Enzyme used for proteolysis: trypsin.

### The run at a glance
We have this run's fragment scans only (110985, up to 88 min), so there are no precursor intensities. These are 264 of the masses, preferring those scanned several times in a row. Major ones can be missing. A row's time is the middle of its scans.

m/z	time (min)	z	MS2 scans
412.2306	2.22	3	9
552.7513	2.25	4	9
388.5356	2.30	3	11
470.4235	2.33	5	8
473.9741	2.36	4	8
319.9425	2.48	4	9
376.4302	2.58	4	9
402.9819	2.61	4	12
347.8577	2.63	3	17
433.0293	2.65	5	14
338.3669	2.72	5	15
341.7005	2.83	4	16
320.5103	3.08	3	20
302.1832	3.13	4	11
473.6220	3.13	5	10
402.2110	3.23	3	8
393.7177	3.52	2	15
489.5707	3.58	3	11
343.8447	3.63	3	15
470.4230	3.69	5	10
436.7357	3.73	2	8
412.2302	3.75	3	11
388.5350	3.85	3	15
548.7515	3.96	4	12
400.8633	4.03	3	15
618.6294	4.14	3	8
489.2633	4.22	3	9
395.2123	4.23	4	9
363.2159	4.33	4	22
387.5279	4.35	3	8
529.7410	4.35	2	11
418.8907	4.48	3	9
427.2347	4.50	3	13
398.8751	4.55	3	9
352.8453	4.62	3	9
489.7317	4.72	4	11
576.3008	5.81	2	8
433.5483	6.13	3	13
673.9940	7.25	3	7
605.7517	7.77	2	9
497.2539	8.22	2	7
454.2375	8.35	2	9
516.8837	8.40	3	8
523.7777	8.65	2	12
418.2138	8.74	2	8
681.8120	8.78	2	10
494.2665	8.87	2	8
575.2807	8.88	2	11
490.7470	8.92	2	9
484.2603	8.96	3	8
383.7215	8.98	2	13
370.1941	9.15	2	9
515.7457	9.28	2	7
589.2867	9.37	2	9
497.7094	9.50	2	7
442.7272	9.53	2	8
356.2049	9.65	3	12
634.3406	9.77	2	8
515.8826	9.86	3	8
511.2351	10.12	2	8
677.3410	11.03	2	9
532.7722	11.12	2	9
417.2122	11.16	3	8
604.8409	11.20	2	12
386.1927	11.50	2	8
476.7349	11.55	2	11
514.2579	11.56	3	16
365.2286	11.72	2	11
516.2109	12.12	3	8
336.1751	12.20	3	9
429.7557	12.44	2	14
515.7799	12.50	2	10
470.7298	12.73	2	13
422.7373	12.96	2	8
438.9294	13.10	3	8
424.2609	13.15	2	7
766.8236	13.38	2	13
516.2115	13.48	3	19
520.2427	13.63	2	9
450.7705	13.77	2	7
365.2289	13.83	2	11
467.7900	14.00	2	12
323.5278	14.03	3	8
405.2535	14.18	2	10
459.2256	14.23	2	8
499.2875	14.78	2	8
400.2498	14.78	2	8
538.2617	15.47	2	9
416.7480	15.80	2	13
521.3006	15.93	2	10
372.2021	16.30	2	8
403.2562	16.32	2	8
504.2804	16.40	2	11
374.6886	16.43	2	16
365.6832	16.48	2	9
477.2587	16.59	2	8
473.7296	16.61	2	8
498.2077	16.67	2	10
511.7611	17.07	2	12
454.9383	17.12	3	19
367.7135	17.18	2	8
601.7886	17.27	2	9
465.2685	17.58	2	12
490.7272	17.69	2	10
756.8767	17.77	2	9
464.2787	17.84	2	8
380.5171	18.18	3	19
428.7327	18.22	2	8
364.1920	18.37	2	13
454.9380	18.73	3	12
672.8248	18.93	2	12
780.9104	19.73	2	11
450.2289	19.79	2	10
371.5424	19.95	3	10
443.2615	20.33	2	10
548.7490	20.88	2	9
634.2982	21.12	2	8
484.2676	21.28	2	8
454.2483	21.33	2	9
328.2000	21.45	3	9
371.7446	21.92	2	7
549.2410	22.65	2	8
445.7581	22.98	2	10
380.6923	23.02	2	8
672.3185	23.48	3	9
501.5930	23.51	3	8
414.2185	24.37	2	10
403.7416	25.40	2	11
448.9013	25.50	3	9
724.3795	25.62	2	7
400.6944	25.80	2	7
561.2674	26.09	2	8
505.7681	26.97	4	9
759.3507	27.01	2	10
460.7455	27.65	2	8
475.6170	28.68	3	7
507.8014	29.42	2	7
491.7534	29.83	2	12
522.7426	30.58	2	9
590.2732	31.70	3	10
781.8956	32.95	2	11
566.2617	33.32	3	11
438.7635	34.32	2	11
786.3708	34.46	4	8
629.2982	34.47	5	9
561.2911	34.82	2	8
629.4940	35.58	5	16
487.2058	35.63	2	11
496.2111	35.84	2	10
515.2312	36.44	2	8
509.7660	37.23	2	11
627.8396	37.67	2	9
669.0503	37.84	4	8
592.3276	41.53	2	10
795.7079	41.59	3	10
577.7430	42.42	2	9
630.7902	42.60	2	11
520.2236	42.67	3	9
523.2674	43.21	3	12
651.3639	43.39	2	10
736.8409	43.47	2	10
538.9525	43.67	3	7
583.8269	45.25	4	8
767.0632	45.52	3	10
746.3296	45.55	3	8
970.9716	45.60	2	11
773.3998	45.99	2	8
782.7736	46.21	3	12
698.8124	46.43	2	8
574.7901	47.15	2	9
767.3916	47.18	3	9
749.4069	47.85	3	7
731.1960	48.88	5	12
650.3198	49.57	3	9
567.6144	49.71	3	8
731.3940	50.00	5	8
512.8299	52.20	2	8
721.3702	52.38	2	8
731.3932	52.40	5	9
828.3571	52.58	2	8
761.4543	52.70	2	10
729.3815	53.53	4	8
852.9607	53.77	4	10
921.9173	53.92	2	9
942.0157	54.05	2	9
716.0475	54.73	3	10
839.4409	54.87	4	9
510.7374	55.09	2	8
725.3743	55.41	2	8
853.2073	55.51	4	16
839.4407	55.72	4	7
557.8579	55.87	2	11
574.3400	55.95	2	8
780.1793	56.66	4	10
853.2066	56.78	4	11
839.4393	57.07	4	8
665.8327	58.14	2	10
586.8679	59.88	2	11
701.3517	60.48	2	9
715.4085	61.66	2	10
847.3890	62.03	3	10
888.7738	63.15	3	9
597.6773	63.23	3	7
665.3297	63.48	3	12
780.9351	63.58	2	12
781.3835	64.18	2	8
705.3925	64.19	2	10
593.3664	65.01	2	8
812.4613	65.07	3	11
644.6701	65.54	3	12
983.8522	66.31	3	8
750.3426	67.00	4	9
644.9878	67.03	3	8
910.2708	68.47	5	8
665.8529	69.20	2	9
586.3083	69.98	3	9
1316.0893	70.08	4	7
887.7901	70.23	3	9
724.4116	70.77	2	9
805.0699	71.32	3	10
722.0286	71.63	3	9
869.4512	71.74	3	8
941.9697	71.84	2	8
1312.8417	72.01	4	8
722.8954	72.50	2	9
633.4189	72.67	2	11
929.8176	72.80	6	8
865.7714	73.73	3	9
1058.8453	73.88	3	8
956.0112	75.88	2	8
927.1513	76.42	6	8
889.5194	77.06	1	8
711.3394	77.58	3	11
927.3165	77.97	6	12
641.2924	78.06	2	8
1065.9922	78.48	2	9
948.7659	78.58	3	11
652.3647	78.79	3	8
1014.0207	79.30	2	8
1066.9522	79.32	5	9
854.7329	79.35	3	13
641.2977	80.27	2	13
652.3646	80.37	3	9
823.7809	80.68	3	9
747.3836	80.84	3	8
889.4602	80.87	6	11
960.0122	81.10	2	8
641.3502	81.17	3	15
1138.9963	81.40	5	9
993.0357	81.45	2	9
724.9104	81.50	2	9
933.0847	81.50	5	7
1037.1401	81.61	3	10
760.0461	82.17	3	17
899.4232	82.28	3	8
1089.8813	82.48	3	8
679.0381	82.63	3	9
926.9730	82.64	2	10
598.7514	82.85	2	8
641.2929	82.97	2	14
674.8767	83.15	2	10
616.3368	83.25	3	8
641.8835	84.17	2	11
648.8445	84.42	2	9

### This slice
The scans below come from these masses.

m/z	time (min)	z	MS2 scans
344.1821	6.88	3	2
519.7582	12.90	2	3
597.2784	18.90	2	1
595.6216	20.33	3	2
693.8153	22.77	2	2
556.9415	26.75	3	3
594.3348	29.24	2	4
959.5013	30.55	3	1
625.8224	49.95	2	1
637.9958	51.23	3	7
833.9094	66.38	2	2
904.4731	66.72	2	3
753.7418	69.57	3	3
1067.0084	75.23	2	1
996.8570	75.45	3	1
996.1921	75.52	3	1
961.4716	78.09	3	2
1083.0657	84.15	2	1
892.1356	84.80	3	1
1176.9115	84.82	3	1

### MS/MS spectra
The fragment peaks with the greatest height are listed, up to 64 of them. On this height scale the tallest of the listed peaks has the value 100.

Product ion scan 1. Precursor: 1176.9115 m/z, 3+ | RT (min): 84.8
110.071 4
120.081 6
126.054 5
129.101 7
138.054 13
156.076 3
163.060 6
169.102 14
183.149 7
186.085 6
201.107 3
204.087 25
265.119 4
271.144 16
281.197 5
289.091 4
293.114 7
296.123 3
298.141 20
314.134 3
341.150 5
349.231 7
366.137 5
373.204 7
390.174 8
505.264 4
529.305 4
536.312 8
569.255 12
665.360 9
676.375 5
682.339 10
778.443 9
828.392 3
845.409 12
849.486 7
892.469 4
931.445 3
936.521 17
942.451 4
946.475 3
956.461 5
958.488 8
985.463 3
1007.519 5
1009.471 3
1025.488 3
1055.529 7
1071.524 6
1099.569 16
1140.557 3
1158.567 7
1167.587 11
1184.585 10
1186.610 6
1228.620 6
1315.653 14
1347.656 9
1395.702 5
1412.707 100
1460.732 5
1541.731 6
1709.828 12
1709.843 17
Fragment assignments:
mz,ion
1412.707,y_12
298.141,int EPA
1709.843,y_15
936.521,y_8
1099.569,y_9
1315.653,y_11
569.255,int PENID
1184.585,b_10
682.339,int PENIDI
1347.656,b_11
665.360,y_5
778.443,y_6
536.312,y_4
849.486,y_7
293.114,b_2
1228.620,y_10
1541.731,y_13
1460.732,b_12
956.461,b_8
1395.702,y_12-17
265.119,a_2
505.264,int IDIY
314.134,int EPS
296.123,int EPS-18
1025.488,y_18-17^2+
Potential peptides: {"EYPIPENIDIYLLDEPAEPSEYSALEYVVR as its M+2 isotope": "firm"}

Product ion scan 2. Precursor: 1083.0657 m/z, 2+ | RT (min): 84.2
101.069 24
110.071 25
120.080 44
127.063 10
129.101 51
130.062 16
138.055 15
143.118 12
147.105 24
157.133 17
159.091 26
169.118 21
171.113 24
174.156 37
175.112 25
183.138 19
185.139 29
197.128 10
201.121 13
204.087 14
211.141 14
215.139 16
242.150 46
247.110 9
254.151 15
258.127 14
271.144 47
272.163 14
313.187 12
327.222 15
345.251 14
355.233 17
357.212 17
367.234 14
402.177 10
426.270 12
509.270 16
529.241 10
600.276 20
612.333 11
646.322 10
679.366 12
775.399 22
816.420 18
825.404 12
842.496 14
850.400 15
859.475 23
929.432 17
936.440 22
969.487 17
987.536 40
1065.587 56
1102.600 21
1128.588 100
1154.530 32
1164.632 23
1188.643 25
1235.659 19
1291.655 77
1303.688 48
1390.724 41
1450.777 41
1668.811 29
Fragment assignments:
mz,ion
1128.588,y_9
1291.655,y_10
242.150,b_3
1390.724,y_11
1668.811,y_13
171.113,b_2
775.399,b_8
355.233,b_4
357.212,int LKD
426.270,b_5
143.118,a_2
612.333,b_7
Potential peptides: {"AVAIAADYVYPEIEELKDR": "firm"}

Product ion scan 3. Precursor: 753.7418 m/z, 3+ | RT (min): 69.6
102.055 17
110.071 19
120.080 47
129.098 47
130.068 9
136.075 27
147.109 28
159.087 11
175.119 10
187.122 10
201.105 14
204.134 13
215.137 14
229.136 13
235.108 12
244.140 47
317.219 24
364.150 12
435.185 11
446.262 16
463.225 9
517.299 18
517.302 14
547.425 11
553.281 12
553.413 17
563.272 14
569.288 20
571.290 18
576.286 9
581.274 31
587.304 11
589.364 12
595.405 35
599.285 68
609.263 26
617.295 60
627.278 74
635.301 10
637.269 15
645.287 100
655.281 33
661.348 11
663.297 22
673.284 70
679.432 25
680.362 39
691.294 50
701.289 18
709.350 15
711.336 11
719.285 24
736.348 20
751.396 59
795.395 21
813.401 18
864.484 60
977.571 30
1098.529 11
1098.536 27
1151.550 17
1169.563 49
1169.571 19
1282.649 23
Fragment assignments:
mz,ion
864.484,y_8
751.396,y_7
680.362,y_6
977.571,y_9
136.075,immonium Y
317.219,y_3
1282.649,b_12
795.395,b_7-18
569.288,b_5-18
1169.571,b_11
813.401,b_7
517.299,y_5
1151.550,b_11-18
102.055,a_1
446.262,y_4
204.134,y_2
364.150,int YAE
587.304,b_5
1098.529,b_10
435.185,int AYAE
576.286,b_11-18^2+
Potential peptides: {"ESLKEPEIDGALILAYAELGK": "firm"}

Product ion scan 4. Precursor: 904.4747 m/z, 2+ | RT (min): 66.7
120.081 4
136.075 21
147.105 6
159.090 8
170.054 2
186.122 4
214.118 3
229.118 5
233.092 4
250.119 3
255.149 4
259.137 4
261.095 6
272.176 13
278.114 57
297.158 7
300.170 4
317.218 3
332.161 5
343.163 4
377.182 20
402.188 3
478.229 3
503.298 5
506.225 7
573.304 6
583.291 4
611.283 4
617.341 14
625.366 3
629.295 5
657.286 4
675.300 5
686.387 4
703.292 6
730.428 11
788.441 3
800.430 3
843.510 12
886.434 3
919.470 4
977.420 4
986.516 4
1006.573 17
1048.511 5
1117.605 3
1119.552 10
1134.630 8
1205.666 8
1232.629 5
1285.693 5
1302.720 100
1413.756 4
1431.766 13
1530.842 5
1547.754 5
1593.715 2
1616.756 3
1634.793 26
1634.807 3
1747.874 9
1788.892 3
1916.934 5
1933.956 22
Fragment assignments:
mz,ion
1302.720,y_11
278.114,b_2
136.075,immonium Y
377.182,b_3
1006.573,y_8
617.341,y_5
1431.766,y_12
843.510,y_7
730.428,y_6
1134.630,y_9
1205.666,y_10
159.090,immonium W
506.225,b_4
297.158,int PAQ
573.304,int PAQYL
503.298,y_4
1285.693,y_11-17
1530.842,y_13
229.118,int VE
686.387,int PAQYLI
1413.756,y_12-18
657.286,b_6-17
343.163,int NVE
186.122,int NV-28
317.218,y_3
1117.605,y_9-17
250.119,a_2
214.118,int NV
478.229,a_4
Potential peptides: {"YNVEPAQYLINWGLK": "firm"}

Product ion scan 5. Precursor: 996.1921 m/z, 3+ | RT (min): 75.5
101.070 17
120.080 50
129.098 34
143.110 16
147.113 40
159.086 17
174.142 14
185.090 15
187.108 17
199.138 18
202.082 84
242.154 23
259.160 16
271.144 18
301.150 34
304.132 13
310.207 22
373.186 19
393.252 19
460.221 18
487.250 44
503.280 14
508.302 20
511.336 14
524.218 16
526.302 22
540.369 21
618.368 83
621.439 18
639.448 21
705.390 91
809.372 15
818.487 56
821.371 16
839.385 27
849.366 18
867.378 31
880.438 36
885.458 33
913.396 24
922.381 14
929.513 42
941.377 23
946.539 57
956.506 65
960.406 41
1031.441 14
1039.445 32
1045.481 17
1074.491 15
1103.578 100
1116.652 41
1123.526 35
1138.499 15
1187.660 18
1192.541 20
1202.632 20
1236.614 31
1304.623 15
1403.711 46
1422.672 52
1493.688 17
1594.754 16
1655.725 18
Fragment assignments:
mz,ion
1422.672,y_12
147.113,y_1
880.438,y_7
1123.526,y_9
301.150,y_5-17^2+
1236.614,y_10
310.207,b_3-18
540.369,b_5
639.448,b_6
621.439,b_6-18
1493.688,y_13
101.070,immonium Q
1594.754,y_14
503.280,y_4
Potential peptides: {"LLTIVVVGGGPTGVETAGELQDYVDQDLK": "good"}
Further peaks fit a co-eluting peptide: GVM[+15.9949]GYTEDAVVSSDFLGDTHSSIFDAAAGIQLSPQFVK/4 at m/z 994.73, with b_3 304.132, y_3 393.252, b_5 524.218, y_6 705.390, y_8 946.539, b_11 1138.499

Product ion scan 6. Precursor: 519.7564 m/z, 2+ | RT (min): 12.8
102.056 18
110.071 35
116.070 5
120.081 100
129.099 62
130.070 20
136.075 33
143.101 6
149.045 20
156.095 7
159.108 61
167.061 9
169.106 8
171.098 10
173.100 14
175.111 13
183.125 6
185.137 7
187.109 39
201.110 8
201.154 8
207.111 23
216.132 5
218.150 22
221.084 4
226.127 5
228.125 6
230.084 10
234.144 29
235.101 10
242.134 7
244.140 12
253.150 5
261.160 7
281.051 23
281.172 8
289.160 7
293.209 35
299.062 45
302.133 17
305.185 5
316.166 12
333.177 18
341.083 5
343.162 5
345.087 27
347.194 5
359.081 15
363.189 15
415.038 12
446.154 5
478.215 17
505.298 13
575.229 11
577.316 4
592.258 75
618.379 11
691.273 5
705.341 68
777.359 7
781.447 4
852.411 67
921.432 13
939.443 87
Fragment assignments:
mz,ion
120.081,immonium F
939.443,y_8
592.258,y_5
705.341,y_6
852.411,y_7
187.109,b_2
234.144,y_2
102.056,immonium E
478.215,y_4
363.189,y_3
921.432,y_8-18
316.166,b_3-18
575.229,y_5-17
261.160,int FI
216.132,y_2-18
343.162,int IND
446.154,int NDES
Potential peptides: {"VSFINDESK": "firm"}

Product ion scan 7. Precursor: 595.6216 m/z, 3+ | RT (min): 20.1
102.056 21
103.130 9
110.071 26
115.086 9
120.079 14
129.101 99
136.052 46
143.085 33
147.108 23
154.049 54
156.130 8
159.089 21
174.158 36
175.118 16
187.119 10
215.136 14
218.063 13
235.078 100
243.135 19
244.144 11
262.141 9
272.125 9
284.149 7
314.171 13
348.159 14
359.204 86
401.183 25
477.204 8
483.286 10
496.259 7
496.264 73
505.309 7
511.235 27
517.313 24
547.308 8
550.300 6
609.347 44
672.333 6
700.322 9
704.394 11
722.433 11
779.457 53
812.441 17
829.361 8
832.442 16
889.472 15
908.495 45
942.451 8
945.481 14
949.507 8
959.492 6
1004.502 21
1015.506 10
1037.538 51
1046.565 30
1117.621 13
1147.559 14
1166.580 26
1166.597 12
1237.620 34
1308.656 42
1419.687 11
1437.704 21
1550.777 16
Fragment assignments:
mz,ion
235.078,b_2
359.204,y_3
496.264,y_4
779.457,y_7
1037.538,y_9
908.495,y_8
609.347,y_5
1308.656,y_12
1237.620,y_11
110.071,immonium H
1166.580,y_10
102.056,immonium E
1437.704,y_13
243.135,int IE
1550.777,y_14
175.118,y_1
348.159,b_3
314.171,int IEA
1419.687,y_13-18
722.433,y_6
244.144,y_2-18
272.125,int EAA
477.204,b_4
Potential peptides: {"SM[+15.9949]IEAAEEEGLIHPSR": "good", "SM[+15.9949]IEAAEEEGIIHPSR": "speculative"}
I/L variants: identical fragment masses.

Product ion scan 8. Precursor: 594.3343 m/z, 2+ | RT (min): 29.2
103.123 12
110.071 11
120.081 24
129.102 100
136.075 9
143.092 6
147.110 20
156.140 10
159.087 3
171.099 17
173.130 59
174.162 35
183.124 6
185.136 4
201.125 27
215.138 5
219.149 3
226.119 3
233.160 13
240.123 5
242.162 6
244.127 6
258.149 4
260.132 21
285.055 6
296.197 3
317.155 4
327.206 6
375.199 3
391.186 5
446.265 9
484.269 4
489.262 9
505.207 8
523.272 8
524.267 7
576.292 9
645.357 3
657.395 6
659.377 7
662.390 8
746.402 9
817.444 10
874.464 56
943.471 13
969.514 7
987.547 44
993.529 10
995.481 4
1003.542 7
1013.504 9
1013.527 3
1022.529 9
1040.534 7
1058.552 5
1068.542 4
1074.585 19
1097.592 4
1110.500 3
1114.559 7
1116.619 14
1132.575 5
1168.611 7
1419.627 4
Fragment assignments: no assignments
Potential peptides: no peptide assigned

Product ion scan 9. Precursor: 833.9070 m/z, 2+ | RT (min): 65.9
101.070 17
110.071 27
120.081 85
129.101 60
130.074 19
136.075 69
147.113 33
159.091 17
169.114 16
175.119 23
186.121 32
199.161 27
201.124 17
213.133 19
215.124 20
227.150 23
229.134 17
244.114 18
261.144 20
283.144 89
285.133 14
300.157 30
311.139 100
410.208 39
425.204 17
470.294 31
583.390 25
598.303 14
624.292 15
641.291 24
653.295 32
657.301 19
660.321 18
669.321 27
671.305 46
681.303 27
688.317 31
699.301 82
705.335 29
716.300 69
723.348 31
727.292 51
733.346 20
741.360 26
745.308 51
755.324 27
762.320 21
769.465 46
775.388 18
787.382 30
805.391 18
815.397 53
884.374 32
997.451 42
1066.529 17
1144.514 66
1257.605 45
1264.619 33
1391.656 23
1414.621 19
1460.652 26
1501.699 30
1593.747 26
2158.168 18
Fragment assignments:
mz,ion
311.139,b_2
283.144,a_2
120.081,immonium F
136.075,immonium Y
1144.514,y_9
129.101,y_1-18
1257.605,y_10
997.451,y_8
410.208,b_3
147.113,y_1
884.374,y_7
1501.699,y_12-18
755.324,y_6
425.204,y_3
Potential peptides: {"FYVIFLENTDYDK": "firm"}

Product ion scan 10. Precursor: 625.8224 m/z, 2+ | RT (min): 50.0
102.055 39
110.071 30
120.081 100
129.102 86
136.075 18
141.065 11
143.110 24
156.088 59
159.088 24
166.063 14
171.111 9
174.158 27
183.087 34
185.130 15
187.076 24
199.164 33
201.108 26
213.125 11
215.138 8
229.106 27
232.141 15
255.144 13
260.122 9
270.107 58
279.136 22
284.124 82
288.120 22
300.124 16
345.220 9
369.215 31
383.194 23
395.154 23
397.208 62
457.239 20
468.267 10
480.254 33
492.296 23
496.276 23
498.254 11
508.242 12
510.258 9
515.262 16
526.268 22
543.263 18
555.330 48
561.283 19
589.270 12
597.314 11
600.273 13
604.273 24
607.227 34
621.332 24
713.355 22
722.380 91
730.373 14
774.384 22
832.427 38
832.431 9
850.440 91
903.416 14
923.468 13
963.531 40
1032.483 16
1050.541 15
Fragment assignments:
mz,ion
120.081,immonium F
850.440,y_7
722.380,y_6
270.107,b_3-18
963.531,y_8
102.055,a_1
621.332,y_5
492.296,y_4
383.194,b_4-18
288.120,b_3
1050.541,y_9
232.141,y_2
345.220,y_3
260.122,a_3
832.431,y_7-18
Potential peptides: {"[+42.0106]-SASLQTEFLGR": "firm"}

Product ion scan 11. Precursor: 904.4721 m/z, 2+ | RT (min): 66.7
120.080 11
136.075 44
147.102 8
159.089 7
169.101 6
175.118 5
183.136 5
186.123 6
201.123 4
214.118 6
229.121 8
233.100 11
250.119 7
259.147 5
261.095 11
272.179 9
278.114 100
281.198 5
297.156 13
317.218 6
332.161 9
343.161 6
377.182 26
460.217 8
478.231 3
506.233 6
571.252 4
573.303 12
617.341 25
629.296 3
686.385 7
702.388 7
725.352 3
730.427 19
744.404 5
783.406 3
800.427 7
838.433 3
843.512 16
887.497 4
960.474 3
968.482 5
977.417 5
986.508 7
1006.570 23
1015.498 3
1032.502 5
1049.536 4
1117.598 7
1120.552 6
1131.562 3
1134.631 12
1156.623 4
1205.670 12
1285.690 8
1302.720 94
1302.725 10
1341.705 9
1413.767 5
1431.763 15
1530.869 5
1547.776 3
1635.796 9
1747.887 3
Same precursor as scan 4 and at about the same time. Shared peaks include scan 4's y_5, y_6, y_7, y_8, y_9, y_10, y_11 and y_12.
Fragment assignments:
mz,ion
278.114,b_2
1302.720,y_11
136.075,immonium Y
377.182,b_3
617.341,y_5
1006.570,y_8
730.427,y_6
843.512,y_7
1431.763,y_12
297.156,int PAQ
573.303,int PAQYL
1134.631,y_9
1205.670,y_10
1285.690,y_11-17
460.217,int PAQY
1117.598,y_9-17
686.385,int PAQYLI
250.119,a_2
186.123,int NV-28
214.118,int NV
343.161,int NVE
317.218,y_3
Potential peptides: {"YNVEPAQYLINWGLK": "firm"}

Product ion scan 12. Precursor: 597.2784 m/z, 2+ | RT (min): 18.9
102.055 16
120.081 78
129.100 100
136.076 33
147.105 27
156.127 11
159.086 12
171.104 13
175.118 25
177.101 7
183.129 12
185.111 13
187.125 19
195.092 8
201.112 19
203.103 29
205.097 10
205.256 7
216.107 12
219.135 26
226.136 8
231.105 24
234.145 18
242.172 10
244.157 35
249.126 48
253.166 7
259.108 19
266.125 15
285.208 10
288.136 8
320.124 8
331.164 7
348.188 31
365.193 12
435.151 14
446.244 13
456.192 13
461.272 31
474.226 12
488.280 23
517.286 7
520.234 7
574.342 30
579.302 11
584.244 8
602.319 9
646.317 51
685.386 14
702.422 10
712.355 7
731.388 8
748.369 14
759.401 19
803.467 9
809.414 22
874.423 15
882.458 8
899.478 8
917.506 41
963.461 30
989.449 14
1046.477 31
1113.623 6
Fragment assignments:
mz,ion
120.081,immonium F
646.317,y_6
1046.477,y_10
175.118,y_1
759.401,y_7
102.055,immonium E
874.423,y_8
435.151,b_4
989.449,y_9
205.097,b_2
320.124,b_3
177.101,a_2
Potential peptides: {"FGDDIAEAAER": "good"}
Further peaks fit a co-eluting peptide: EFGGTQIINSK/2 at m/z 597.31, with y_2 234.145, y_3 348.188, y_4 461.272, y_7 803.467, y_9 917.506

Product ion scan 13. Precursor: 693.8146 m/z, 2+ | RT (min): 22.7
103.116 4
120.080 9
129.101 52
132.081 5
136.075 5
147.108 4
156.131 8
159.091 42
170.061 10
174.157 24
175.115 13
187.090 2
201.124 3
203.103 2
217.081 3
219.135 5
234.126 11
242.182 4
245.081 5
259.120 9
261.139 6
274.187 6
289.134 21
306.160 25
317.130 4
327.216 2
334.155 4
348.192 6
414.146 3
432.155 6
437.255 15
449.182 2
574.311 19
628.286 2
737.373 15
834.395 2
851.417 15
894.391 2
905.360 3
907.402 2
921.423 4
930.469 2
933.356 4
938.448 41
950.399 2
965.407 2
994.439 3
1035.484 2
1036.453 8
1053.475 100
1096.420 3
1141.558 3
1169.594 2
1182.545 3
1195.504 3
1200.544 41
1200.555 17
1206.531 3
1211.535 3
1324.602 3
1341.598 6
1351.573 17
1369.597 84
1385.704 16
Fragment assignments:
mz,ion
1053.475,y_8
159.091,immonium W
938.448,y_7
1200.544,y_9
306.160,a_2
574.311,y_4
437.255,y_3
737.373,y_5
851.417,y_6
120.080,immonium F
1036.453,y_8-17
274.187,y_2
136.075,immonium Y
334.155,b_2
933.356,b_7-17
921.423,y_7-17
1096.420,b_8-17
834.395,y_6-17
449.182,b_3
Potential peptides: {"WFDSNYHYVR": "firm"}

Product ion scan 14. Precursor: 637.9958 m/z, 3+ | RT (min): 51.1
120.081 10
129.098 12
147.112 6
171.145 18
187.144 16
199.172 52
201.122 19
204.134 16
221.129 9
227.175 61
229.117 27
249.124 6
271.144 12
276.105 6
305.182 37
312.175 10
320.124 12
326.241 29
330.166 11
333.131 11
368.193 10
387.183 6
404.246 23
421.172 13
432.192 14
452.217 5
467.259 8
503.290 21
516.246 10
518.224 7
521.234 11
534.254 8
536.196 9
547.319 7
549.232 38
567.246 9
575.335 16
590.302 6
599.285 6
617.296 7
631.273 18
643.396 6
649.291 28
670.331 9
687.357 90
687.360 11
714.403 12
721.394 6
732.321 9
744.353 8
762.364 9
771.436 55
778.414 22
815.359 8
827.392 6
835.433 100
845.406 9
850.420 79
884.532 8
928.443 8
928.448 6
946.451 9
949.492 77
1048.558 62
Fragment assignments:
mz,ion
835.433,y_9
771.436,y_9-64
305.182,y_3
649.291,b_6
229.117,b_2
404.246,y_4
778.414,y_8
201.122,a_2
631.273,b_6-18
204.134,y_2
421.172,int DTFG
320.124,int FGD
330.166,b_3
516.246,b_5-18
120.081,immonium F
845.406,b_8-18
946.451,b_9-18
762.364,b_7
534.254,b_5
744.353,b_7-18
147.112,y_1
721.394,y_7
Potential peptides: {"IDTFGDLTTIGGAM[+15.9949]VVTGK": "firm"}
Further peaks fit a co-eluting peptide: LLVVYPWTQR/2 at m/z 637.86, with b_2 227.175, b_3 326.241, y_4 590.302, y_5 687.357, y_6 850.420, y_7 949.492, y_8 1048.558

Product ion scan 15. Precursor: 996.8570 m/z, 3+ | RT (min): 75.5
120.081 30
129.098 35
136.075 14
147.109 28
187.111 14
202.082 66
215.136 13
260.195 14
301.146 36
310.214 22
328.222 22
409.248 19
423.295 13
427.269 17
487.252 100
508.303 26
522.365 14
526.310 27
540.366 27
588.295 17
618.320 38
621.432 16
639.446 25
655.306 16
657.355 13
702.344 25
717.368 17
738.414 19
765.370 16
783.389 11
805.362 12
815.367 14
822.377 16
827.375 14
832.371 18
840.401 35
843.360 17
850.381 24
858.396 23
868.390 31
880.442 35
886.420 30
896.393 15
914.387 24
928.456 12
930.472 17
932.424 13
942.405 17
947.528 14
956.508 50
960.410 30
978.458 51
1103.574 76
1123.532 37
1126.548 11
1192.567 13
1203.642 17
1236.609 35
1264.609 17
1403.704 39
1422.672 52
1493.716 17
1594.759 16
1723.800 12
Fragment assignments:
mz,ion
1422.672,y_12
978.458,y_8-17
618.320,y_5
1123.532,y_9
301.146,y_5-17^2+
880.442,y_7
1236.609,y_10
540.366,b_5
639.446,b_6
328.222,b_3
310.214,b_3-18
717.368,y_6
1493.716,y_13
1264.609,y_25-18^2+
1594.759,y_14
621.432,b_6-18
136.075,immonium Y
260.195,y_2
522.365,b_5-18
423.295,b_4-18
1723.800,y_15
Potential peptides: {"LLTIVVVGGGPTGVETAGELQDYVDQDLK as its M+2 isotope": "good"}

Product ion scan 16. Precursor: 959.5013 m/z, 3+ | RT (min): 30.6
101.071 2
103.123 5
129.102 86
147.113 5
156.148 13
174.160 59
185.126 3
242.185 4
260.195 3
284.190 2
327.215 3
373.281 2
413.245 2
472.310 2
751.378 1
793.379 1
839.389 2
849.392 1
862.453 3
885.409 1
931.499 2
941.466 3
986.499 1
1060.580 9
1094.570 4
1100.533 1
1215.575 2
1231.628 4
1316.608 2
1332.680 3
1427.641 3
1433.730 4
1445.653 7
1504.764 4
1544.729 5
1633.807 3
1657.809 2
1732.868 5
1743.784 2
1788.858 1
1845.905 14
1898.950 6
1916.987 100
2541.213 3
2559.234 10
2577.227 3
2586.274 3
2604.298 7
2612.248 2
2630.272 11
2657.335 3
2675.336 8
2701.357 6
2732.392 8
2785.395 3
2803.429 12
Fragment assignments: no assignments
Potential peptides: no reliable match

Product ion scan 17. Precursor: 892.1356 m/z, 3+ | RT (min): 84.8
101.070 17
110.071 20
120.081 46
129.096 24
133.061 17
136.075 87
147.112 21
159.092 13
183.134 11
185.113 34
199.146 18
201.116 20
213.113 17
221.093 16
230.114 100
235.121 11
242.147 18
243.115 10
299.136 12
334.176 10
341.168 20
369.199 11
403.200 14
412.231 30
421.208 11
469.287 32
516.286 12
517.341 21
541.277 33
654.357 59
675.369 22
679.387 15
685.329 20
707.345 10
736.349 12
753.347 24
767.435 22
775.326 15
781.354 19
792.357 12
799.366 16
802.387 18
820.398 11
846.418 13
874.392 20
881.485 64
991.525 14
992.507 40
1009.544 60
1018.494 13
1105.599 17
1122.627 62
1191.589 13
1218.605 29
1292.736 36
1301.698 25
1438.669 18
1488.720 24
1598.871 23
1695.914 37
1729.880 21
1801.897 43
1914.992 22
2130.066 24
Fragment assignments:
mz,ion
136.075,immonium Y
881.485,y_8
1122.627,y_10
1009.544,y_9
654.357,y_6
1292.736,y_12
541.277,y_5
412.231,y_4
1218.605,b_11
767.435,y_7
147.112,y_1
110.071,immonium H
101.070,immonium Q
1105.599,y_10-17
221.093,b_2
991.525,y_9-18
403.200,b_4-18
516.286,b_5-18
421.208,b_4
334.176,b_3
Potential peptides: {"YGISLLNNLDDYGILQNIIEAGHK as its M+1 isotope": "firm"}

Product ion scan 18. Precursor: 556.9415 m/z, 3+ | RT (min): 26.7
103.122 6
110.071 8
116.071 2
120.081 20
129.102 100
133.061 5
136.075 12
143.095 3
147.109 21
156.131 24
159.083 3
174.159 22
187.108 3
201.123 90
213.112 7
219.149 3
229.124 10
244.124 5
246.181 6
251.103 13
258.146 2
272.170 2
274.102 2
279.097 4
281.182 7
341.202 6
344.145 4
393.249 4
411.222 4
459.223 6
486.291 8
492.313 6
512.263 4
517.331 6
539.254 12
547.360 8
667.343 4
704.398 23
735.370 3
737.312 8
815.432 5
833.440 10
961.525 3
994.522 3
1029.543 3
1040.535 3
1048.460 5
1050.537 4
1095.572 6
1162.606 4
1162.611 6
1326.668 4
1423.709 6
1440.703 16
Fragment assignments:
mz,ion
129.102,y_1-18
201.123,a_2
704.398,y_6
120.081,immonium F
1440.703,y_12
136.075,immonium Y
833.440,y_7
246.181,y_2
1162.611,y_10
492.313,y_4
459.223,int SNKE
815.432,y_7-18
393.249,y_3
344.145,b_3
961.525,y_8
Potential peptides: {"DIDYSNKEPDVFVK": "firm"}

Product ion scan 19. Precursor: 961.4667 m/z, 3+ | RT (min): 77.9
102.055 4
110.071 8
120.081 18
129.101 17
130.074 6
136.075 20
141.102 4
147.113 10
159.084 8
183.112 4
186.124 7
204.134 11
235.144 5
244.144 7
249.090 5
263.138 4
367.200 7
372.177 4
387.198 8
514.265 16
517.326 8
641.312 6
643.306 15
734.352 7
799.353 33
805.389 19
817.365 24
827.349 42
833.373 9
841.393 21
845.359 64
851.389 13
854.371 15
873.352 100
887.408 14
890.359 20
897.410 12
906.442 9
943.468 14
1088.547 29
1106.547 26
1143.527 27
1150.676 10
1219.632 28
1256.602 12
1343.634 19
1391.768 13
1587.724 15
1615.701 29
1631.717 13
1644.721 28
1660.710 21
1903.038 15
Fragment assignments:
mz,ion
1088.547,b_9-18
1219.632,b_10
1143.527,y_9
1106.547,b_9
136.075,immonium Y
1343.634,y_11
805.389,b_6
120.081,immonium F
129.101,y_1-18
514.265,y_4
643.306,y_5
1256.602,y_10
204.134,y_2
147.113,y_1
110.071,immonium H
186.124,y_2-18
367.200,y_3
235.144,a_2
372.177,int LEE
102.055,immonium E
263.138,b_2
Potential peptides: {"VYLEHYTSILM[+15.9949]TASLEELEEFYGK as its M+1 isotope": "firm"}

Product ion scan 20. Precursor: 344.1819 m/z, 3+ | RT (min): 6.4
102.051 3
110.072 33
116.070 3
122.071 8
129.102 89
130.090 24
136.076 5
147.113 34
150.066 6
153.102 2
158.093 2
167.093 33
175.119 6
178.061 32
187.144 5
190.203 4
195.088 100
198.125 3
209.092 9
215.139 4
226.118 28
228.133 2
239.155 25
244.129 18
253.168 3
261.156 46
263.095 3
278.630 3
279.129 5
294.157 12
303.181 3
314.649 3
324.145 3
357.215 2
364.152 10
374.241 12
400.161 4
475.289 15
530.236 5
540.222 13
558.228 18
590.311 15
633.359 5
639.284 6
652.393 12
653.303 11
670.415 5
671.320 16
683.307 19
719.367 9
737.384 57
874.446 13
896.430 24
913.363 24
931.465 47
Fragment assignments:
mz,ion
195.088,int GH
129.102,a_2
737.384,y_6
931.465,y_8
261.156,y_2
147.113,y_1
110.072,immonium H
167.093,int GH-28
244.129,y_2-17
475.289,y_4
590.311,y_5
874.446,y_7
374.241,y_3
294.157,b_3
364.152,int FDT
719.367,y_6-18
639.284,b_6-18
187.144,int TL-28
400.161,int HFD
215.139,int TL
278.630,b_5^2+
357.215,y_3-17
228.133,int LN
Potential peptides: {"VGHFDTLNK": "firm"}

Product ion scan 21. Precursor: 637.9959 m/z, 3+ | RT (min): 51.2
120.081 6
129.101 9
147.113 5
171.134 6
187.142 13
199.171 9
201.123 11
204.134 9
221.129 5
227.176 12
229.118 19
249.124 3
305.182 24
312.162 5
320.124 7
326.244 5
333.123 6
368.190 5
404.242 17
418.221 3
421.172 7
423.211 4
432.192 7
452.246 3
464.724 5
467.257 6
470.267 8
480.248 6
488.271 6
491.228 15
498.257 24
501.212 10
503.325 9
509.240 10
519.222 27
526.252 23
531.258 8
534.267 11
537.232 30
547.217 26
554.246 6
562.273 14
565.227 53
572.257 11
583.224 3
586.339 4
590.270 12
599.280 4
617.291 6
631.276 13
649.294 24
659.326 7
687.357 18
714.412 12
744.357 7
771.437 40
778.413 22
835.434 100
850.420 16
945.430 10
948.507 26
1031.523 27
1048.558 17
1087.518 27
Same precursor as scan 14 and at about the same time. Shared peaks include scan 14's b_2, y_1, y_2, y_3, y_8 and y_9.
Fragment assignments:
mz,ion
835.434,y_9
771.437,y_9-64
305.182,y_3
778.413,y_8
229.118,b_2
631.276,b_6-18
714.412,y_8-64
201.123,a_2
129.101,y_1-18
204.134,y_2
421.172,int DTFG
320.124,int FGD
744.357,b_7-18
120.081,immonium F
333.123,int GGAM[+15.9949]
147.113,y_1
418.221,y_9^2+
Potential peptides: {"IDTFGDLTTIGGAM[+15.9949]VVTGK": "firm"}
Further peaks fit a co-eluting peptide: LLVVYPWTQR/2 at m/z 637.87, with b_2 227.176, b_3 326.244, y_5 687.357, y_6 850.420, y_8 1048.558

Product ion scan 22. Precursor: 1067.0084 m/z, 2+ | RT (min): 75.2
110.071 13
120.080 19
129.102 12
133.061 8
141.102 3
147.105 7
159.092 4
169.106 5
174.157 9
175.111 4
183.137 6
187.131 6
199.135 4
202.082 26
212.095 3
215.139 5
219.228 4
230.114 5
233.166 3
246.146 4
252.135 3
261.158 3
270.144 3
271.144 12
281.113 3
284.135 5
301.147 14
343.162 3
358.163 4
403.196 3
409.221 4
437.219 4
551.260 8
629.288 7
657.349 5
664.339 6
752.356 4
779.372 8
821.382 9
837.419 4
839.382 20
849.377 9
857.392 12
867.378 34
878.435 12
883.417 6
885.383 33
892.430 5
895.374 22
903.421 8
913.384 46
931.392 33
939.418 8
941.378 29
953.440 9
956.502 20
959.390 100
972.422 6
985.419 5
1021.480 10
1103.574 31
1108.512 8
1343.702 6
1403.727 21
Fragment assignments: no assignments
Potential peptides: no reliable match

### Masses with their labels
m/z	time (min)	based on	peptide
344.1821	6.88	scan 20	VGHFDTLNK
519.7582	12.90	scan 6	VSFINDESK
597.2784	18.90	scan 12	FGDDIAEAAER
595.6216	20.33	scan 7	SM[+15.9949]IEAAEEEGLIHPSR
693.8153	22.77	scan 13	WFDSNYHYVR
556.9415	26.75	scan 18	DIDYSNKEPDVFVK
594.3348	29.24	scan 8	not assigned
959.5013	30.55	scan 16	not assigned
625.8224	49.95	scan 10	[+42.0106]-SASLQTEFLGR
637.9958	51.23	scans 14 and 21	IDTFGDLTTIGGAM[+15.9949]VVTGK
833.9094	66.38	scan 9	FYVIFLENTDYDK
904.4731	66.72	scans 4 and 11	YNVEPAQYLINWGLK
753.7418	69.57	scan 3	ESLKEPEIDGALILAYAELGK
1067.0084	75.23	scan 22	not assigned
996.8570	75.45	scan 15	LLTIVVVGGGPTGVETAGELQDYVDQDLK as its M+2 isotope
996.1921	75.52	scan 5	LLTIVVVGGGPTGVETAGELQDYVDQDLK
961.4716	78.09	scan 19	VYLEHYTSILM[+15.9949]TASLEELEEFYGK as its M+1 isotope
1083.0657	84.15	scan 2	AVAIAADYVYPEIEELKDR
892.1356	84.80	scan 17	YGISLLNNLDDYGILQNIIEAGHK as its M+1 isotope
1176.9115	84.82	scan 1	EYPIPENIDIYLLDEPAEPSEYSALEYVVR as its M+2 isotope